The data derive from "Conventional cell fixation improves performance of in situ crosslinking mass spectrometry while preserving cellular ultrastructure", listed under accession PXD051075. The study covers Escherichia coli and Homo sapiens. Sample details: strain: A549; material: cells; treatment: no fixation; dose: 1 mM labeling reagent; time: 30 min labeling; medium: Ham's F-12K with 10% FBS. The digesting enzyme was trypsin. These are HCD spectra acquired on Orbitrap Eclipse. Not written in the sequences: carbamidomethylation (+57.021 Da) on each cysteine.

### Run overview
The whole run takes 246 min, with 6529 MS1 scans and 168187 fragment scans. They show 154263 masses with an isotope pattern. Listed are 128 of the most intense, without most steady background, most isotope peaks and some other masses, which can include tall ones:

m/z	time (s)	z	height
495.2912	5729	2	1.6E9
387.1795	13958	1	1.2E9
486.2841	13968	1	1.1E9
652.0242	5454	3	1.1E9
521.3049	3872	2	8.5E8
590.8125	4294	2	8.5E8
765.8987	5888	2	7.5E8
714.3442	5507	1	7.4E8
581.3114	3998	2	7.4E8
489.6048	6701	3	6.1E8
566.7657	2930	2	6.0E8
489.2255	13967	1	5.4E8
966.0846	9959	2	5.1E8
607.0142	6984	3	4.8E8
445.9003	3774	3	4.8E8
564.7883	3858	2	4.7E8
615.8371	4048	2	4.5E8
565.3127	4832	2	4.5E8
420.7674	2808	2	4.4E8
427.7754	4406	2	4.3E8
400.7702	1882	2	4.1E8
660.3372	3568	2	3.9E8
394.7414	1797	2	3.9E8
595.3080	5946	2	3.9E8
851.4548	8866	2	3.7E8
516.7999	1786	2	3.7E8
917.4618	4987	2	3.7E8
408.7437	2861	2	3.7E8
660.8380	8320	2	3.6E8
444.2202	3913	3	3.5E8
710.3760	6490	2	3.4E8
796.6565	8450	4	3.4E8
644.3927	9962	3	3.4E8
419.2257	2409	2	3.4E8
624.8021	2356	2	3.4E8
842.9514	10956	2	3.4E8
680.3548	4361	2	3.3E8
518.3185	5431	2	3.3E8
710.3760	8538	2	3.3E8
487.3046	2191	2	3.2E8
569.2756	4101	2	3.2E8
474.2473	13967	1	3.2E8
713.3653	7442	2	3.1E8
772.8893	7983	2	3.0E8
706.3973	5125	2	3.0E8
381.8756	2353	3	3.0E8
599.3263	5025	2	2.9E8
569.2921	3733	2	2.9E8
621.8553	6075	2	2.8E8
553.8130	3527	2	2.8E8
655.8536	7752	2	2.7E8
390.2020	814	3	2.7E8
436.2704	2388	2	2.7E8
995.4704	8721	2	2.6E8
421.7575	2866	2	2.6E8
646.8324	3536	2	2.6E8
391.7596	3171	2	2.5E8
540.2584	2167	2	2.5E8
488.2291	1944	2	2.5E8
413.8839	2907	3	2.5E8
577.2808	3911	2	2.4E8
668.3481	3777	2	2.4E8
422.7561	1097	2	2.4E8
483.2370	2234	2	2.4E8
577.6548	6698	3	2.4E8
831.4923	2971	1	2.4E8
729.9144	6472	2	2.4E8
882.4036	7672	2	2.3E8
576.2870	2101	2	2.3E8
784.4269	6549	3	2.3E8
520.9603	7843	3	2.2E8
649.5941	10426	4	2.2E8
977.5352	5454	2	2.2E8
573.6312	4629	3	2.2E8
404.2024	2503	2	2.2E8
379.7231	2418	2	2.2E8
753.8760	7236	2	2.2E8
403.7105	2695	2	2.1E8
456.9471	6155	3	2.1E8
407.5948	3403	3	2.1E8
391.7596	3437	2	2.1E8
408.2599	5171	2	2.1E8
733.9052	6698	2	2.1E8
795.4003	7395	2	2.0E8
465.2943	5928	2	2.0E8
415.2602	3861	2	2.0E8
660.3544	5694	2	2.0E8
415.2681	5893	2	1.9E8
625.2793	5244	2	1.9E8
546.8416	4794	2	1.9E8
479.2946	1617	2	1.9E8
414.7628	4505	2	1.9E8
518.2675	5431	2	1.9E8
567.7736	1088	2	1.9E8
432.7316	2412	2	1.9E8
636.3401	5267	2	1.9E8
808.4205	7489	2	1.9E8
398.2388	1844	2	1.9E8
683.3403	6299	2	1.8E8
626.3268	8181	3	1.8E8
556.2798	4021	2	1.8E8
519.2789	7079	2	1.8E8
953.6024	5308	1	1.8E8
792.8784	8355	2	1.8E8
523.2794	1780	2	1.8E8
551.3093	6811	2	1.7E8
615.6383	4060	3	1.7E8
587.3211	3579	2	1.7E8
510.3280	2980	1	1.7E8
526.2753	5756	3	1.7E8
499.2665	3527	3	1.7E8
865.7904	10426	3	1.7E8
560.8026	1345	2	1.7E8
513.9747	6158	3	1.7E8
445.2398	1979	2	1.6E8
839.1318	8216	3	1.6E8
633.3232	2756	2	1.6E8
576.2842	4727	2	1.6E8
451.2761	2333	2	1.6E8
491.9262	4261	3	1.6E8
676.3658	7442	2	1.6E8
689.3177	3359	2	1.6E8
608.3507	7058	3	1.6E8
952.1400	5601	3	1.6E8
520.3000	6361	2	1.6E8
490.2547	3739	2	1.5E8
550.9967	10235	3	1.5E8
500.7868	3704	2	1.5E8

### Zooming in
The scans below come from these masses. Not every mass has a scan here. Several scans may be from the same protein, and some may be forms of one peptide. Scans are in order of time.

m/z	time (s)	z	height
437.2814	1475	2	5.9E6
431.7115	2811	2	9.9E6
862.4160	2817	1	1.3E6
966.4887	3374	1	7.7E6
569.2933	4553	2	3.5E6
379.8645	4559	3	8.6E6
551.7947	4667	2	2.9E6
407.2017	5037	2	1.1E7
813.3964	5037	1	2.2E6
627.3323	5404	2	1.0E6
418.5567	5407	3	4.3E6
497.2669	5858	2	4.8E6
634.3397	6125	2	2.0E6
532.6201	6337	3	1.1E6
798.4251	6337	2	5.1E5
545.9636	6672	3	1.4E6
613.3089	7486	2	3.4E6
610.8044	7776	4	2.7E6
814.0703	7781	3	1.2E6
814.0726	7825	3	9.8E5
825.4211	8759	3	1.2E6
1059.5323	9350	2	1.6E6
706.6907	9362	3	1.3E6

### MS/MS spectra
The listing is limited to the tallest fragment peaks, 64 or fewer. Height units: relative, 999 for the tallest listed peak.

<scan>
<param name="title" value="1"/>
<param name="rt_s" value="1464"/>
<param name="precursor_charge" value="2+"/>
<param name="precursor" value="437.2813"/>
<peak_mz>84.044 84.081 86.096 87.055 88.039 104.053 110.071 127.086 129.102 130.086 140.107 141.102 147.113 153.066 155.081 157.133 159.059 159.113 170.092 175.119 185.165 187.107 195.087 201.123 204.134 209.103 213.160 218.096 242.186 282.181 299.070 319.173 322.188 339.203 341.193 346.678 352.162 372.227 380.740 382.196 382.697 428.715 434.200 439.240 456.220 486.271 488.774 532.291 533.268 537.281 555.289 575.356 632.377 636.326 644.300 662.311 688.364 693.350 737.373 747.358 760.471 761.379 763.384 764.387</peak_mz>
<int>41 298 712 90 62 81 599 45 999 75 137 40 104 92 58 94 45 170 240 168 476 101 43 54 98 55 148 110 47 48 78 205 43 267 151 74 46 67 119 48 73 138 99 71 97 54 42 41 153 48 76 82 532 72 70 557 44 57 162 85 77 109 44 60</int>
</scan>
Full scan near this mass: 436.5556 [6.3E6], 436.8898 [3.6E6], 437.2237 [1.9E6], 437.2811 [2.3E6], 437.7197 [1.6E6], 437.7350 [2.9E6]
Top hit: LKGPK[Propionyl]FK
Probability: 90%
From: Neuroblast differentiation-associated protein AHNAK (AHNAK, Q09666)
Peaks accounted for: K-NH3 immonium (84.081); L/I immonium (86.096); y(1)-H2O (129.102); y(1)-NH3 (130.086); y(1) (147.113); b(2) (242.186); b(3)-NH3 (282.181); internal GPK[Propionyl] (339.203); y(6)-NH3(2+) (372.227); y(6)(2+) (380.740); internal GPK[Propionyl]F (486.271); y(4) (575.356); y(5) (632.377); y(6) (760.471)

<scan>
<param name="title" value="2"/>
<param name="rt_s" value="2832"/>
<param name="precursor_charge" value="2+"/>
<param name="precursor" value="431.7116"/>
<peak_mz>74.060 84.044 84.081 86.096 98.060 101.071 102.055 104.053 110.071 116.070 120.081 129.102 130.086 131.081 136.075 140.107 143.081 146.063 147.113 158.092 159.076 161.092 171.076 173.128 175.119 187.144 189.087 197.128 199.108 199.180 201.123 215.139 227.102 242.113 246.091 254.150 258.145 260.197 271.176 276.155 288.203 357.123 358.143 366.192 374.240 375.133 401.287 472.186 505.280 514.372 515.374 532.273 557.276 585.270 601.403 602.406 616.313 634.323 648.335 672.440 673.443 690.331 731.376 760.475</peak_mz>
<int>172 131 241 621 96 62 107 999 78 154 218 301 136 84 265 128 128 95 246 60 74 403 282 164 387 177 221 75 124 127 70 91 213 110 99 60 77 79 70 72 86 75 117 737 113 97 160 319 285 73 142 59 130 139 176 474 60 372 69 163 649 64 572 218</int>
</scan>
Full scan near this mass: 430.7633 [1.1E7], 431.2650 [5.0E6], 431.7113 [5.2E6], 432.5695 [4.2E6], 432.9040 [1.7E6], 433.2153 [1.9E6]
Top hit: MPEMNIK
Probability: 99%
From: Neuroblast differentiation-associated protein AHNAK (AHNAK, Q09666)
Peaks accounted for: E-H2O immonium (84.044); K-NH3 immonium (84.081); L/I immonium (86.096); E immonium (102.055); M immonium (104.053); y(1)-H2O (129.102); y(1)-NH3 (130.086); y(1) (147.113); y(2) (260.197); internal EMN-H2O (357.123); b(3) (358.143); y(6)(2+) (366.192); y(3) (374.240); internal EMN (375.133); internal PEMN (472.186); y(4) (505.280); internal PEMNI (585.270); y(5)-H2O (616.313); y(5) (634.323); y(6) (731.376)
Probable second peptide in the scan: TSASIILR (2+, m/z 430.76): y(1) (175.119); b(2) (189.087); y(2) (288.203); y(3) (401.287); y(4) (514.372); y(5) (601.403); y(6) (672.440)

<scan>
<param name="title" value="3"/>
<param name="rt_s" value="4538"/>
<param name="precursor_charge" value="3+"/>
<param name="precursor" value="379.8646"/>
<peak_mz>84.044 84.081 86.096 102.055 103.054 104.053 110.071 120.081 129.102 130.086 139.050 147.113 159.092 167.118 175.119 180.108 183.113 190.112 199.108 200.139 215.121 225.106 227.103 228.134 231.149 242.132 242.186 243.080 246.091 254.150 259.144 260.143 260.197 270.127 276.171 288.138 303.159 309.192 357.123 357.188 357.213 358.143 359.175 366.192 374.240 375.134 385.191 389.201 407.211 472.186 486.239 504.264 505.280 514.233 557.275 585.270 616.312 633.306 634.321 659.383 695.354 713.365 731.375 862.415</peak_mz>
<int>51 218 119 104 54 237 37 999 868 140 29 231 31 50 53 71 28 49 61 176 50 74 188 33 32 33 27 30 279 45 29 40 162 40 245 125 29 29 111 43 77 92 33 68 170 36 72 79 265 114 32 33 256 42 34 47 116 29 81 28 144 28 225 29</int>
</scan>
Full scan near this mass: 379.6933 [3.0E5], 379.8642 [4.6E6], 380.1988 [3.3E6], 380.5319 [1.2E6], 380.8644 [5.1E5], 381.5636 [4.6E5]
Compared with scan 2, the neutral mass is about 275.16 Da heavier. Recurring here: that scan's y(1), y(2), y(3), y(4), y(5), y(6) and y(6)(2+). Shifted by that mass: that scan's b(3) to 633.306 (b(5) here).
Top hit: FKMPEMNIK
Probability: 99%
From: Neuroblast differentiation-associated protein AHNAK (AHNAK, Q09666)
Peaks accounted for: E-H2O immonium (84.044); K-NH3 immonium (84.081); L/I immonium (86.096); E immonium (102.055); M immonium (104.053); F immonium (120.081); y(1)-H2O (129.102); y(1)-NH3 (130.086); y(1) (147.113); internal PE-CO (199.108); internal NI-CO (200.139); internal PE (227.103); internal NI (228.134); y(2)-H2O (242.186); internal MN (246.091); b(2)-NH3 (259.144); internal KM (260.143); y(2) (260.197); b(2) (276.171); internal EMN-H2O (357.123); y(6)-H2O(2+) (357.188); y(3)-NH3 (357.213); internal MPE (358.143); internal MNI (359.175); y(6)(2+) (366.192); y(3) (374.240); internal EMN (375.134); b(3)-H2O (389.201); b(3) (407.211); internal PEMN (472.186); internal KMPE (486.239); b(4) (504.264); y(4) (505.280); internal PEMNI (585.270); y(5)-H2O (616.312); b(5) (633.306); y(5) (634.321); y(6)-H2O (713.365); y(6) (731.375); y(7) (862.415)

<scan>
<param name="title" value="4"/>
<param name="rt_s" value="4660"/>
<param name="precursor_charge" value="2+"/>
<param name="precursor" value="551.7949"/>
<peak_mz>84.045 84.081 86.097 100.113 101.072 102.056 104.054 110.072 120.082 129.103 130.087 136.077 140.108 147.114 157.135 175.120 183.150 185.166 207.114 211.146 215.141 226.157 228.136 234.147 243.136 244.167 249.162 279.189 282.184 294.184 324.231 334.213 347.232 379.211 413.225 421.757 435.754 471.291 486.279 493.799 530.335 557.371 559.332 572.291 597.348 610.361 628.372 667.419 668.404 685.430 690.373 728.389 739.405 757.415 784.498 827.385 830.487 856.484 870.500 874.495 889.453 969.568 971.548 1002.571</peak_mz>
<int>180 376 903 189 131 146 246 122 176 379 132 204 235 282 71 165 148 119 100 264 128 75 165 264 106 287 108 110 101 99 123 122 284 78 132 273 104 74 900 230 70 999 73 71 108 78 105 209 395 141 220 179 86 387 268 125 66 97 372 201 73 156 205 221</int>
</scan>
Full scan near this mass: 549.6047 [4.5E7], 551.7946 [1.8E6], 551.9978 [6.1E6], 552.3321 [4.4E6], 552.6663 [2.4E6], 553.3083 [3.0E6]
Top hit: MPK[Propionyl]MK[Propionyl]MPK
Probability: 90%
From: Neuroblast differentiation-associated protein AHNAK (AHNAK, Q09666)
Peaks accounted for: K-NH3 immonium (84.081); M immonium (104.054); y(1)-H2O (129.103); y(1)-NH3 (130.087); y(1) (147.114); y(2)-H2O (226.157); y(2) (244.167); b(3) (413.225); y(7)(2+) (486.279); y(4) (559.332); internal PK[Propionyl]MK[Propionyl] (597.348); y(5) (690.373); b(5) (728.389); y(6) (874.495); y(7) (971.548)

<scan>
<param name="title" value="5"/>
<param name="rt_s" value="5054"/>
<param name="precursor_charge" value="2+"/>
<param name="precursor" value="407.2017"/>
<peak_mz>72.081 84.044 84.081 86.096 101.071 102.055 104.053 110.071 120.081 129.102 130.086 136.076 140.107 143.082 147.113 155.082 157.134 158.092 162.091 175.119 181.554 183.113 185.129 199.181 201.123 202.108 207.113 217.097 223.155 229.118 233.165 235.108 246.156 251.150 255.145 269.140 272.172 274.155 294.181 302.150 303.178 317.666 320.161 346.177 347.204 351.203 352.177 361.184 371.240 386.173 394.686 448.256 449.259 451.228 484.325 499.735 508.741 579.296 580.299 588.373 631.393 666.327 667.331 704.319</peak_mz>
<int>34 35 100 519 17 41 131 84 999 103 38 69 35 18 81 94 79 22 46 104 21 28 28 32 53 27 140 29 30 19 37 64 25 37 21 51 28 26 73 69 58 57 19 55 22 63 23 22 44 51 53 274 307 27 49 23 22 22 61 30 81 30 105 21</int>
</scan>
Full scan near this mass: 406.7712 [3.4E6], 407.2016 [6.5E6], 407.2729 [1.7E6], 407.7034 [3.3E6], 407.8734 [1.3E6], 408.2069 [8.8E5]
Top hit: FSMPGFK
Probability: 99%
From: Neuroblast differentiation-associated protein AHNAK (AHNAK, Q09666)
Peaks accounted for: K-NH3 immonium (84.081); M immonium (104.053); F immonium (120.081); y(1)-H2O (129.102); y(1)-NH3 (130.086); y(1) (147.113); a(2) (207.113); b(2)-H2O (217.097); b(2) (235.108); y(2) (294.181); internal PGF (302.150); y(3) (351.203); y(4) (448.256); y(5) (579.296); y(6) (666.327)

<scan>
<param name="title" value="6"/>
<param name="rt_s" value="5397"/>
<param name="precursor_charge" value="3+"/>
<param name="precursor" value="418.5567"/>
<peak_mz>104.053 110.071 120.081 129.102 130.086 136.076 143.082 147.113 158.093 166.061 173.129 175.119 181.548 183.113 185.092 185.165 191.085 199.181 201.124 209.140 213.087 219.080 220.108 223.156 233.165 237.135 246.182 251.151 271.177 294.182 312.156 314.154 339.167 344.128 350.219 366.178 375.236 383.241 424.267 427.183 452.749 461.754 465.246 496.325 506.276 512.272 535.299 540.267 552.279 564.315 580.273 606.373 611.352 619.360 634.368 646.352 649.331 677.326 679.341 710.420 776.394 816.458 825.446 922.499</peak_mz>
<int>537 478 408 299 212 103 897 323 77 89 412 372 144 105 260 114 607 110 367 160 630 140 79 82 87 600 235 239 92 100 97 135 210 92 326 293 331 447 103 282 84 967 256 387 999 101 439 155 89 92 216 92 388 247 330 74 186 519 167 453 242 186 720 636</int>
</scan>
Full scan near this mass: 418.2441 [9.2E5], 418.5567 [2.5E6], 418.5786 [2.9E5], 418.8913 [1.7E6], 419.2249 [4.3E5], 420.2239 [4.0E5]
Top hit: ISMPDVDLHVK
Probability: 99%
From: Neuroblast differentiation-associated protein AHNAK (AHNAK, Q09666)
Peaks accounted for: M immonium (104.053); H immonium (110.071); y(1)-H2O (129.102); y(1)-NH3 (130.086); y(1) (147.113); a(2) (173.129); b(2)-H2O (183.113); b(2) (201.124); y(2) (246.182); internal PDV (312.156); b(3)-H2O (314.154); internal MPD (344.128); internal DLH (366.178); y(3) (383.241); internal PDVD (427.183); y(8)-H2O(2+) (452.749); y(8)(2+) (461.754); internal VDLH (465.246); y(4) (496.325); internal PDVDL (540.267); y(5) (611.352); internal PDVDLH (677.326); y(6) (710.420); y(7) (825.446); y(8) (922.499)
Probable second peptide in the scan: VHIGQVIMSIR (3+, m/z 418.24): y(1) (175.119); b(2) (237.135); b(3) (350.219); y(3) (375.236); y(4) (506.276); b(5) (535.299); y(5) (619.360); b(6) (634.368)

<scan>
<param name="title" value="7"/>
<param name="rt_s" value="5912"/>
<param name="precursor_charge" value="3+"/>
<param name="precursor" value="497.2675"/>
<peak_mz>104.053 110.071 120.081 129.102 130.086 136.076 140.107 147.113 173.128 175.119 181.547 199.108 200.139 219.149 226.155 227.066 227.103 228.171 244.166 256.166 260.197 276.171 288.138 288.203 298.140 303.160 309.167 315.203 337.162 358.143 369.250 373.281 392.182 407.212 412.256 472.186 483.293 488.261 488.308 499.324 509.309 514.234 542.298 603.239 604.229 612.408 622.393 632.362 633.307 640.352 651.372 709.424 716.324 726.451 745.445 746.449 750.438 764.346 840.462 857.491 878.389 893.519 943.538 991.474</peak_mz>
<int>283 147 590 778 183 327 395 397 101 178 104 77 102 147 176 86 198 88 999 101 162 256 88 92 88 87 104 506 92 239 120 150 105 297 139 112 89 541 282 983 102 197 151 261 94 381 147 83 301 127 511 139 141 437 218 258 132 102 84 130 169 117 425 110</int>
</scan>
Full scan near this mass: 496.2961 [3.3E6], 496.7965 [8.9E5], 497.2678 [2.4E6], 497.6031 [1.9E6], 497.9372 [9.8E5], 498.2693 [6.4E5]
Compared with scan 3, the neutral mass is about 352.21 Da heavier. Recurring here: scan 3's b(2), b(3), b(5) and y(1). Moved by the same mass, divided by the ion's charge: that scan's y(2) to 612.408 (y(5) here), y(3) to 726.451 (y(6) here), y(4) to 857.491 (y(7) here), y(6)(2+) to 542.298 (y(9)(2+) here).
Top hit: FKMPEMNIK[Propionyl]APK
Probability: 90%
From: Neuroblast differentiation-associated protein AHNAK (AHNAK, Q09666)
Peaks accounted for: M immonium (104.053); F immonium (120.081); y(1)-H2O (129.102); y(1)-NH3 (130.086); y(1) (147.113); internal PE-CO (199.108); y(2)-H2O (226.155); internal PE (227.103); internal K[Propionyl]A-CO (228.171); y(2) (244.166); internal K[Propionyl]A (256.166); b(2) (276.171); y(3) (315.203); internal MPE (358.143); internal IK[Propionyl]A (369.250); b(3) (407.212); internal NIK[Propionyl] (412.256); internal PEMN (472.186); internal NIK[Propionyl]A (483.293); y(4) (499.324); y(9)(2+) (542.298); y(5) (612.408); b(5) (633.307); y(6)-NH3 (709.424); y(6) (726.451); b(6) (764.346); y(7)-NH3 (840.462); y(7) (857.491); b(7) (878.389); b(8) (991.474)

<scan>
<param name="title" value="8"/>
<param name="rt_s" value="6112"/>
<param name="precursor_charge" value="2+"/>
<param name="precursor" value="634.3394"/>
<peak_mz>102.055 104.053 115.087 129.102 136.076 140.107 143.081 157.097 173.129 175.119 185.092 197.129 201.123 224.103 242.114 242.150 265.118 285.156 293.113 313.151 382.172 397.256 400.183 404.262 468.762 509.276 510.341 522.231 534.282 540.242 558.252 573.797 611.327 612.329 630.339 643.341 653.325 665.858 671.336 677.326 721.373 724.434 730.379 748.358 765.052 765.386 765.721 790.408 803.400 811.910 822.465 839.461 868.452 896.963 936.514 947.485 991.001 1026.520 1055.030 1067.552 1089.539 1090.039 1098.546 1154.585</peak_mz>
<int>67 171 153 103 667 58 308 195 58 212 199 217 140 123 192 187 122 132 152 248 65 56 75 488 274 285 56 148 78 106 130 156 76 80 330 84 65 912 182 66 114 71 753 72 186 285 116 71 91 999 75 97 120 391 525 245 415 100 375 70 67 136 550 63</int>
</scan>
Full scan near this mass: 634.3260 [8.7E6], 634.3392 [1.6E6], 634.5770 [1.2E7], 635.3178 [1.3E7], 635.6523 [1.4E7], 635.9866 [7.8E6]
Top hit: ISMPDVDLHLK
Probability: 90%
From: Neuroblast differentiation-associated protein AHNAK (AHNAK, Q09666)
Peaks accounted for: M immonium (104.053); y(1)-H2O (129.102); a(2) (173.129); b(2) (201.123); y(3) (397.256); y(8)(2+) (468.762); y(4) (510.341); y(9)(2+) (534.282); y(6) (724.434); y(7) (839.461); y(8) (936.514); y(9) (1067.552); y(10) (1154.585)

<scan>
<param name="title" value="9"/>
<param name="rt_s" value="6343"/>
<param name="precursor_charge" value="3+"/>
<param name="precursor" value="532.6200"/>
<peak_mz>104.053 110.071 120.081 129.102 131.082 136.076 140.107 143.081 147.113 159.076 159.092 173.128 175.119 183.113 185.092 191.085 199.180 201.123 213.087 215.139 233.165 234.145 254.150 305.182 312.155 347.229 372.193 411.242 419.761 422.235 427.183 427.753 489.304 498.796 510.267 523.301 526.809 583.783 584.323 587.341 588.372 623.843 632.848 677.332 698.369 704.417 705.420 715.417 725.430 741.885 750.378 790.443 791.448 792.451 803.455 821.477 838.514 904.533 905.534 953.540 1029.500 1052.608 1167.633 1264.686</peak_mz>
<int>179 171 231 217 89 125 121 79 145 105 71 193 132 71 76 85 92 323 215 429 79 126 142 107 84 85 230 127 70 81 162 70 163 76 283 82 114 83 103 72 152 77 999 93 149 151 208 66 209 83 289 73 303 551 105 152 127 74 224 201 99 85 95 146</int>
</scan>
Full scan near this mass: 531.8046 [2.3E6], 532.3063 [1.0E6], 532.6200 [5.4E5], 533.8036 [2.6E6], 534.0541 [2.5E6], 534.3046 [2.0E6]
Relative to scan 6, this peptide measures about 342.19 Da heavier. Recurring here: that scan's b(2) and y(1). Moved by the same mass: scan 6's y(2) to 588.372 (y(5) here), y(3) to 725.430 (y(6) here), y(4) to 838.514 (y(7) here), y(5) to 953.540 (y(8) here), y(6) to 1052.608 (y(9) here).
Top hit: ISMPDVDLHVK[Propionyl]GTK
Probability: 90%
From: Neuroblast differentiation-associated protein AHNAK (AHNAK, Q09666)
Peaks accounted for: M immonium (104.053); H immonium (110.071); y(1)-H2O (129.102); internal GT-CO (131.082); y(1) (147.113); internal GT (159.076); a(2) (173.128); b(2)-H2O (183.113); internal PD-CO (185.092); b(2) (201.123); internal PD (213.087); y(3) (305.182); internal PDV (312.155); y(7)(2+) (419.761); y(11)(3+) (422.235); internal PDVD (427.183); y(4) (489.304); y(9)(2+) (526.809); y(10)(2+) (584.323); y(5) (588.372); y(11)-H2O(2+) (623.843); y(11)(2+) (632.848); y(12)(2+) (698.369); y(6) (725.430); y(13)(2+) (741.885); y(7) (838.514); y(8) (953.540); y(9) (1052.608); y(10) (1167.633); y(11) (1264.686)

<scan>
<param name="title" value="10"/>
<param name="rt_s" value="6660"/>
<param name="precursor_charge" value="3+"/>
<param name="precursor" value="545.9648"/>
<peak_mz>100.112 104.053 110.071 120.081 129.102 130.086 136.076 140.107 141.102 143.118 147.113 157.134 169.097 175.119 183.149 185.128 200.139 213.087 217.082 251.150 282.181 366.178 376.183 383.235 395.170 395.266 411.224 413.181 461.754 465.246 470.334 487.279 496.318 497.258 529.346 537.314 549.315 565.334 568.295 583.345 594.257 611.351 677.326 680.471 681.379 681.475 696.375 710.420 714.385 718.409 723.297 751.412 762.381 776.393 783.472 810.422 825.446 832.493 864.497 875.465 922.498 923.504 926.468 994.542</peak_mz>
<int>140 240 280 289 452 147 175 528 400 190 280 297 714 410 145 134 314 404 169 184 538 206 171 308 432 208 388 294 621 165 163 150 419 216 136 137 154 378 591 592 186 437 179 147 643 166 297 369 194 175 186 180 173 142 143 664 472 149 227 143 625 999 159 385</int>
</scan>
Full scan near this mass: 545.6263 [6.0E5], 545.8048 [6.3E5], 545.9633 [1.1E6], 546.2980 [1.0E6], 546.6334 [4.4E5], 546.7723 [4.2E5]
Top hit: not identified

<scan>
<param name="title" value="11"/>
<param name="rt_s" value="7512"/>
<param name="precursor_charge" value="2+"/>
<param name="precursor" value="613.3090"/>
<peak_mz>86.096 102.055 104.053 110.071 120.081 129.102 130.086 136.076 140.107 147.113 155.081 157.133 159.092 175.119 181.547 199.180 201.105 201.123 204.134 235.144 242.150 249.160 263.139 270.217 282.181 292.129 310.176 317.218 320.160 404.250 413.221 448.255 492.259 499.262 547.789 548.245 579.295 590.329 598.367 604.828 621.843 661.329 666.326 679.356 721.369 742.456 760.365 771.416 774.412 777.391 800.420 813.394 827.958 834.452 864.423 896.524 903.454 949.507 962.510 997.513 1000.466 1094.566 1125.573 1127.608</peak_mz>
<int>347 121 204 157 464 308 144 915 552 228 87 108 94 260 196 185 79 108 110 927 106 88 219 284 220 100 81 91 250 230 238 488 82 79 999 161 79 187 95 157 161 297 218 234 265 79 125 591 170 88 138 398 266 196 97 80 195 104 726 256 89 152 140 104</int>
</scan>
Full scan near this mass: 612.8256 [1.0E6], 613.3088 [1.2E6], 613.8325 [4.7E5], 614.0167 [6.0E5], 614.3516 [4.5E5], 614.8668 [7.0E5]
Against scan 5, the neutral mass is about 412.21 Da heavier. The peaks in common include scan 5's y(1), y(4), y(5) and y(6).
Top hit: MPK[Propionyl]FSMPGFK
Probability: 90%
From: Neuroblast differentiation-associated protein AHNAK (AHNAK, Q09666)
Peaks accounted for: M immonium (104.053); F immonium (120.081); y(1)-H2O (129.102); y(1)-NH3 (130.086); y(1) (147.113); a(2) (201.105); b(3) (413.221); y(4) (448.255); y(8)(2+) (499.262); y(9)(2+) (547.789); y(5) (579.295); y(6) (666.326); y(7) (813.394); y(8) (997.513); y(9) (1094.566)

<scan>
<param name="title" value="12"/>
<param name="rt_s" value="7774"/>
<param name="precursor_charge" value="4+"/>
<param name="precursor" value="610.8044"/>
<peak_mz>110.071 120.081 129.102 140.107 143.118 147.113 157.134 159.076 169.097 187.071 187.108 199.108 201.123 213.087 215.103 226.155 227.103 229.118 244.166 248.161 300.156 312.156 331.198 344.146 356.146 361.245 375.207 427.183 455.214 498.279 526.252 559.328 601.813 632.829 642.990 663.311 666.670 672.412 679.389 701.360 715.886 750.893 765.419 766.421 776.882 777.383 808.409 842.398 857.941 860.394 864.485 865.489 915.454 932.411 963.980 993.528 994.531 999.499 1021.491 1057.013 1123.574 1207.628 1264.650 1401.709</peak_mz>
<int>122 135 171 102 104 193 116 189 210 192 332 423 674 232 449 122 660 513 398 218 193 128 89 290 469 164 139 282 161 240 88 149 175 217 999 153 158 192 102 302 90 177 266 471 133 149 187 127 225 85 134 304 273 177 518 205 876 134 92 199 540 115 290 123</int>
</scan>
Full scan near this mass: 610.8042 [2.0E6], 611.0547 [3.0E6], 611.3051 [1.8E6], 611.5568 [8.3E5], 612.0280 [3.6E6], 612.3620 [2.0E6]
Top hit: VDIDAPDVDVHGPDWHLK[Propionyl]MPK
Probability: 90%
From: Neuroblast differentiation-associated protein AHNAK (AHNAK, Q09666)
Peaks accounted for: H immonium (110.071); y(1)-H2O (129.102); y(1) (147.113); a(2) (187.108); b(2) (215.103); y(2)-H2O (226.155); y(2) (244.166); internal IDA (300.156); internal PDV (312.156); internal DID (344.146); y(3) (375.207); internal PDVD (427.183); y(7)(2+) (498.279); internal PDVDV (526.252); y(4) (559.328); y(10)(2+) (632.829); y(16)(3+) (642.990); internal PDVDVH (663.311); y(17)(3+) (666.670); y(5) (672.412); y(11)(2+) (701.360); y(12)(2+) (750.893); y(13)(2+) (808.409); y(14)(2+) (857.941); y(15)(2+) (915.454); y(16)(2+) (963.980); y(17)(2+) (999.499); b(10)-H2O (1021.491); y(18)(2+) (1057.013); y(9) (1207.628); y(10) (1264.650); y(11) (1401.709)

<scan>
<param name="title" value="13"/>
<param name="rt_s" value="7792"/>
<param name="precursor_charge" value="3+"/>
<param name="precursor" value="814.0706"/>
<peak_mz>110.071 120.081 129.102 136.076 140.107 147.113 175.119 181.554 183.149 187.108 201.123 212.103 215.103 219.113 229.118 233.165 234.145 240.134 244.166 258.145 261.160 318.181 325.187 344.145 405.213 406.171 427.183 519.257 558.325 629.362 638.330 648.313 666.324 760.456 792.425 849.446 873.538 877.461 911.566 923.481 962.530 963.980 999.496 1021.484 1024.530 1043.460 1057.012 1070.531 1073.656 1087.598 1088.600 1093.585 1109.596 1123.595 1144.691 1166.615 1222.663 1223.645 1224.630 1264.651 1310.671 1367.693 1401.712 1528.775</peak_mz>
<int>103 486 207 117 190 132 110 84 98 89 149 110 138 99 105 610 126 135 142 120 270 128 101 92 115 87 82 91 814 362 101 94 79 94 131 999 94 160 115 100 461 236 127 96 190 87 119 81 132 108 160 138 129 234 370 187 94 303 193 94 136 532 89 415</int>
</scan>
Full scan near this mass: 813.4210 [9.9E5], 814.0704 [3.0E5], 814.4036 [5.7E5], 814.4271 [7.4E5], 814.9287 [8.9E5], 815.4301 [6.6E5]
Top hit: VDIDAPDVDVHGPDWHLK[Propionyl]MPK
Probability: 30%
From: Neuroblast differentiation-associated protein AHNAK (AHNAK, Q09666), if the peptide is right
Peaks accounted for: H immonium (110.071); y(1)-H2O (129.102); y(1) (147.113); a(2) (187.108); b(2) (215.103); y(2) (244.166); y(16)(2+) (963.980); y(17)(2+) (999.496); b(10)-H2O (1021.484); y(18)(2+) (1057.012); y(10) (1264.651); y(11) (1401.712)

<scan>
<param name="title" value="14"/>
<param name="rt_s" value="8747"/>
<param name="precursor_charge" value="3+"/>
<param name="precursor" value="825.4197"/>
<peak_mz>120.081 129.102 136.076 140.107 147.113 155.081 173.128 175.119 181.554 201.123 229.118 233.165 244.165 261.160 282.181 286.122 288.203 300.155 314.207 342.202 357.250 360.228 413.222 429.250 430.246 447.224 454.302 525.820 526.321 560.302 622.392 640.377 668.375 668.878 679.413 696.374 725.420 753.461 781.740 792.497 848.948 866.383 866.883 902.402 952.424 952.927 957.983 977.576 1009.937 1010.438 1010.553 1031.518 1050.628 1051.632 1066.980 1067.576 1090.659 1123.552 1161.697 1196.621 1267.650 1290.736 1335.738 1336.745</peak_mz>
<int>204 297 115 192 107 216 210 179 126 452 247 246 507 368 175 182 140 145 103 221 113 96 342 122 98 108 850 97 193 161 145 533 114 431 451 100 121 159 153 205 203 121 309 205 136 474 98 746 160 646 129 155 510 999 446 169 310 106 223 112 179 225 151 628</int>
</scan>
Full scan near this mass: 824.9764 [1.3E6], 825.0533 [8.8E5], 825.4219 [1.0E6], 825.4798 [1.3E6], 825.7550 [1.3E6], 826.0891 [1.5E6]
Top hit: MPK[Propionyl]FSMPGFKAEGPEVDVNLPK
Probability: 40%
From: Neuroblast differentiation-associated protein AHNAK (AHNAK, Q09666), if the peptide is right
Peaks accounted for: F immonium (120.081); y(1)-H2O (129.102); y(1) (147.113); y(2) (244.165); y(3) (357.250); b(3) (413.222); y(21)(3+) (781.740); y(16)(2+) (848.948); y(18)(2+) (957.983); y(9) (1010.553); y(19)(2+) (1031.518); y(10) (1067.576); y(11) (1196.621); y(12) (1267.650)

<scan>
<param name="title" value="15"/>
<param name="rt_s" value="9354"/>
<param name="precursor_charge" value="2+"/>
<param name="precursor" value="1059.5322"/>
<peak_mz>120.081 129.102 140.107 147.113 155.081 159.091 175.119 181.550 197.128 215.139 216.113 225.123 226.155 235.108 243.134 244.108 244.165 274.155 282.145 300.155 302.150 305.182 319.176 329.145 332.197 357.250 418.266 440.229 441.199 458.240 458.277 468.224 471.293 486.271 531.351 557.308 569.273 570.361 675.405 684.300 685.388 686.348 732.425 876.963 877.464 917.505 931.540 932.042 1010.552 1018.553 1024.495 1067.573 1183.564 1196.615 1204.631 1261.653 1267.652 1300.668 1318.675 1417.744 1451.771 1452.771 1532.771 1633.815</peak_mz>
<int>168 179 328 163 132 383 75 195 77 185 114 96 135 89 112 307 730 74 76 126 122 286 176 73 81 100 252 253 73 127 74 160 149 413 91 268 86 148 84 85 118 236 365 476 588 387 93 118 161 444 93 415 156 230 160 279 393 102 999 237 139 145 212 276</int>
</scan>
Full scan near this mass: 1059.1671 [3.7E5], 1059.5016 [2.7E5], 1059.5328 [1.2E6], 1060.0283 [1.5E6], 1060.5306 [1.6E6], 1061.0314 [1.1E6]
Top hit: FSMPGFK[Propionyl]AEGPEVDVNLPK
Probability: 90%
From: Neuroblast differentiation-associated protein AHNAK (AHNAK, Q09666)
Peaks accounted for: F immonium (120.081); y(1)-H2O (129.102); y(1) (147.113); y(2)-H2O (226.155); b(2) (235.108); y(2) (244.165); internal PGF (302.150); internal DVN (329.145); y(3) (357.250); internal PEVD (441.199); y(4) (471.293); internal PGFK[Propionyl] (486.271); internal PGFK[Propionyl]A (557.308); y(5) (570.361); y(6) (685.388); internal PGFK[Propionyl]AE (686.348); y(16)(2+) (876.963); y(16)(2+) iso1 (877.464); y(9) (1010.552); y(10) (1067.573); y(11) (1196.615); y(12) (1267.652); y(13) (1451.771); y(13) iso1 (1452.771)

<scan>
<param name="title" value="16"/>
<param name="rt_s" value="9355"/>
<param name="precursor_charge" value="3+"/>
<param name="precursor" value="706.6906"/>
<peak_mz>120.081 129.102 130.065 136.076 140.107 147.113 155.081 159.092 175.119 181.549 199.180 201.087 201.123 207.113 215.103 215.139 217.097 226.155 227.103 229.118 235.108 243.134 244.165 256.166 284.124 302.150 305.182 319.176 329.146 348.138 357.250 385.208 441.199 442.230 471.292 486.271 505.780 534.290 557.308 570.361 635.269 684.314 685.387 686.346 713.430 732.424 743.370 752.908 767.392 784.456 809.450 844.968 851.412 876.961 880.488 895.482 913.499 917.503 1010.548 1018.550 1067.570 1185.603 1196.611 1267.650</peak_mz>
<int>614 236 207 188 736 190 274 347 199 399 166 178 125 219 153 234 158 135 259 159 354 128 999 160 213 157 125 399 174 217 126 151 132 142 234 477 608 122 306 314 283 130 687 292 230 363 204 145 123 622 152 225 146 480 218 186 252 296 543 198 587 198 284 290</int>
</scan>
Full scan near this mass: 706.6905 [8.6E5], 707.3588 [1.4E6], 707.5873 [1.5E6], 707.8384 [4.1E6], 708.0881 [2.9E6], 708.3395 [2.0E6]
Same neutral mass as scan 15, at another charge and at about the same time. Shared peaks include scan 15's y(4), y(5), y(6), y(9), y(10), y(11), y(12) and y(16)(2+).
Top hit: FSMPGFK[Propionyl]AEGPEVDVNLPK
Probability: 90%
From: Neuroblast differentiation-associated protein AHNAK (AHNAK, Q09666)
Peaks accounted for: F immonium (120.081); y(1)-H2O (129.102); y(1) (147.113); internal PG (155.081); internal AE (201.087); internal EV-CO (201.123); a(2) (207.113); internal VD (215.103); b(2)-H2O (217.097); y(2)-H2O (226.155); internal PE (227.103); internal EV (229.118); b(2) (235.108); y(2) (244.165); internal K[Propionyl]A (256.166); internal EGP (284.124); internal PGF (302.150); internal DVN (329.146); b(3)-H2O (348.138); y(3) (357.250); internal K[Propionyl]AE (385.208); internal PEVD (441.199); internal K[Propionyl]AEG (442.230); y(4) (471.292); internal PGFK[Propionyl] (486.271); y(9)(2+) (505.780); y(10)(2+) (534.290); internal PGFK[Propionyl]A (557.308); y(5) (570.361); y(6) (685.387); internal PGFK[Propionyl]AE (686.346); y(7) (784.456); b(7) (851.412); y(16)(2+) (876.961); y(8)-H2O (895.482); y(8) (913.499); y(9) (1010.548); y(10) (1067.570); y(11) (1196.611); y(12) (1267.650)

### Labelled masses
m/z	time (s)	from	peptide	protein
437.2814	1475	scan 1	LKGPK[Propionyl]FK	AHNAK
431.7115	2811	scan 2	MPEMNIK	AHNAK
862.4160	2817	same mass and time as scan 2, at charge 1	MPEMNIK	AHNAK
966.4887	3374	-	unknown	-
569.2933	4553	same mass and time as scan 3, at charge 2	FKMPEMNIK	AHNAK
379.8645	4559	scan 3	FKMPEMNIK	AHNAK
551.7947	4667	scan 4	MPK[Propionyl]MK[Propionyl]MPK	AHNAK
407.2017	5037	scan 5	FSMPGFK	AHNAK
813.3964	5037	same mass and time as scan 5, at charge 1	FSMPGFK	AHNAK
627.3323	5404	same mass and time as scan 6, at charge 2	ISMPDVDLHVK	AHNAK
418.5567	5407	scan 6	ISMPDVDLHVK	AHNAK
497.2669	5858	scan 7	FKMPEMNIK[Propionyl]APK	AHNAK
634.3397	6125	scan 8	ISMPDVDLHLK	AHNAK
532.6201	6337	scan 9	ISMPDVDLHVK[Propionyl]GTK	AHNAK
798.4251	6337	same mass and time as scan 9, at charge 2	ISMPDVDLHVK[Propionyl]GTK	AHNAK
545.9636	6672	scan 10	unknown	-
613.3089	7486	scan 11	MPK[Propionyl]FSMPGFK	AHNAK
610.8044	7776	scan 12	VDIDAPDVDVHGPDWHLK[Propionyl]MPK	AHNAK
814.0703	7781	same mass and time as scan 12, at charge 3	VDIDAPDVDVHGPDWHLK[Propionyl]MPK	AHNAK
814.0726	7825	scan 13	VDIDAPDVDVHGPDWHLK[Propionyl]MPK (only a guess)	AHNAK, if the peptide is right
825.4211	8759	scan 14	MPK[Propionyl]FSMPGFKAEGPEVDVNLPK (only a guess)	AHNAK, if the peptide is right
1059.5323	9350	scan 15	FSMPGFK[Propionyl]AEGPEVDVNLPK	AHNAK
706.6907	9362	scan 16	FSMPGFK[Propionyl]AEGPEVDVNLPK	AHNAK

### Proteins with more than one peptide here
- Scans 1, 2, 3, 4, 5, 6, 7, 8, 9, 11, 12, 15 and 16: 12 peptides of Neuroblast differentiation-associated protein AHNAK (AHNAK, Q09666). These scans cover residues 697-710, 731-756, 801-814, 818-828, 882-903 and 934-945 of its 5890 residues. Scans 13 and 14 may belong here too.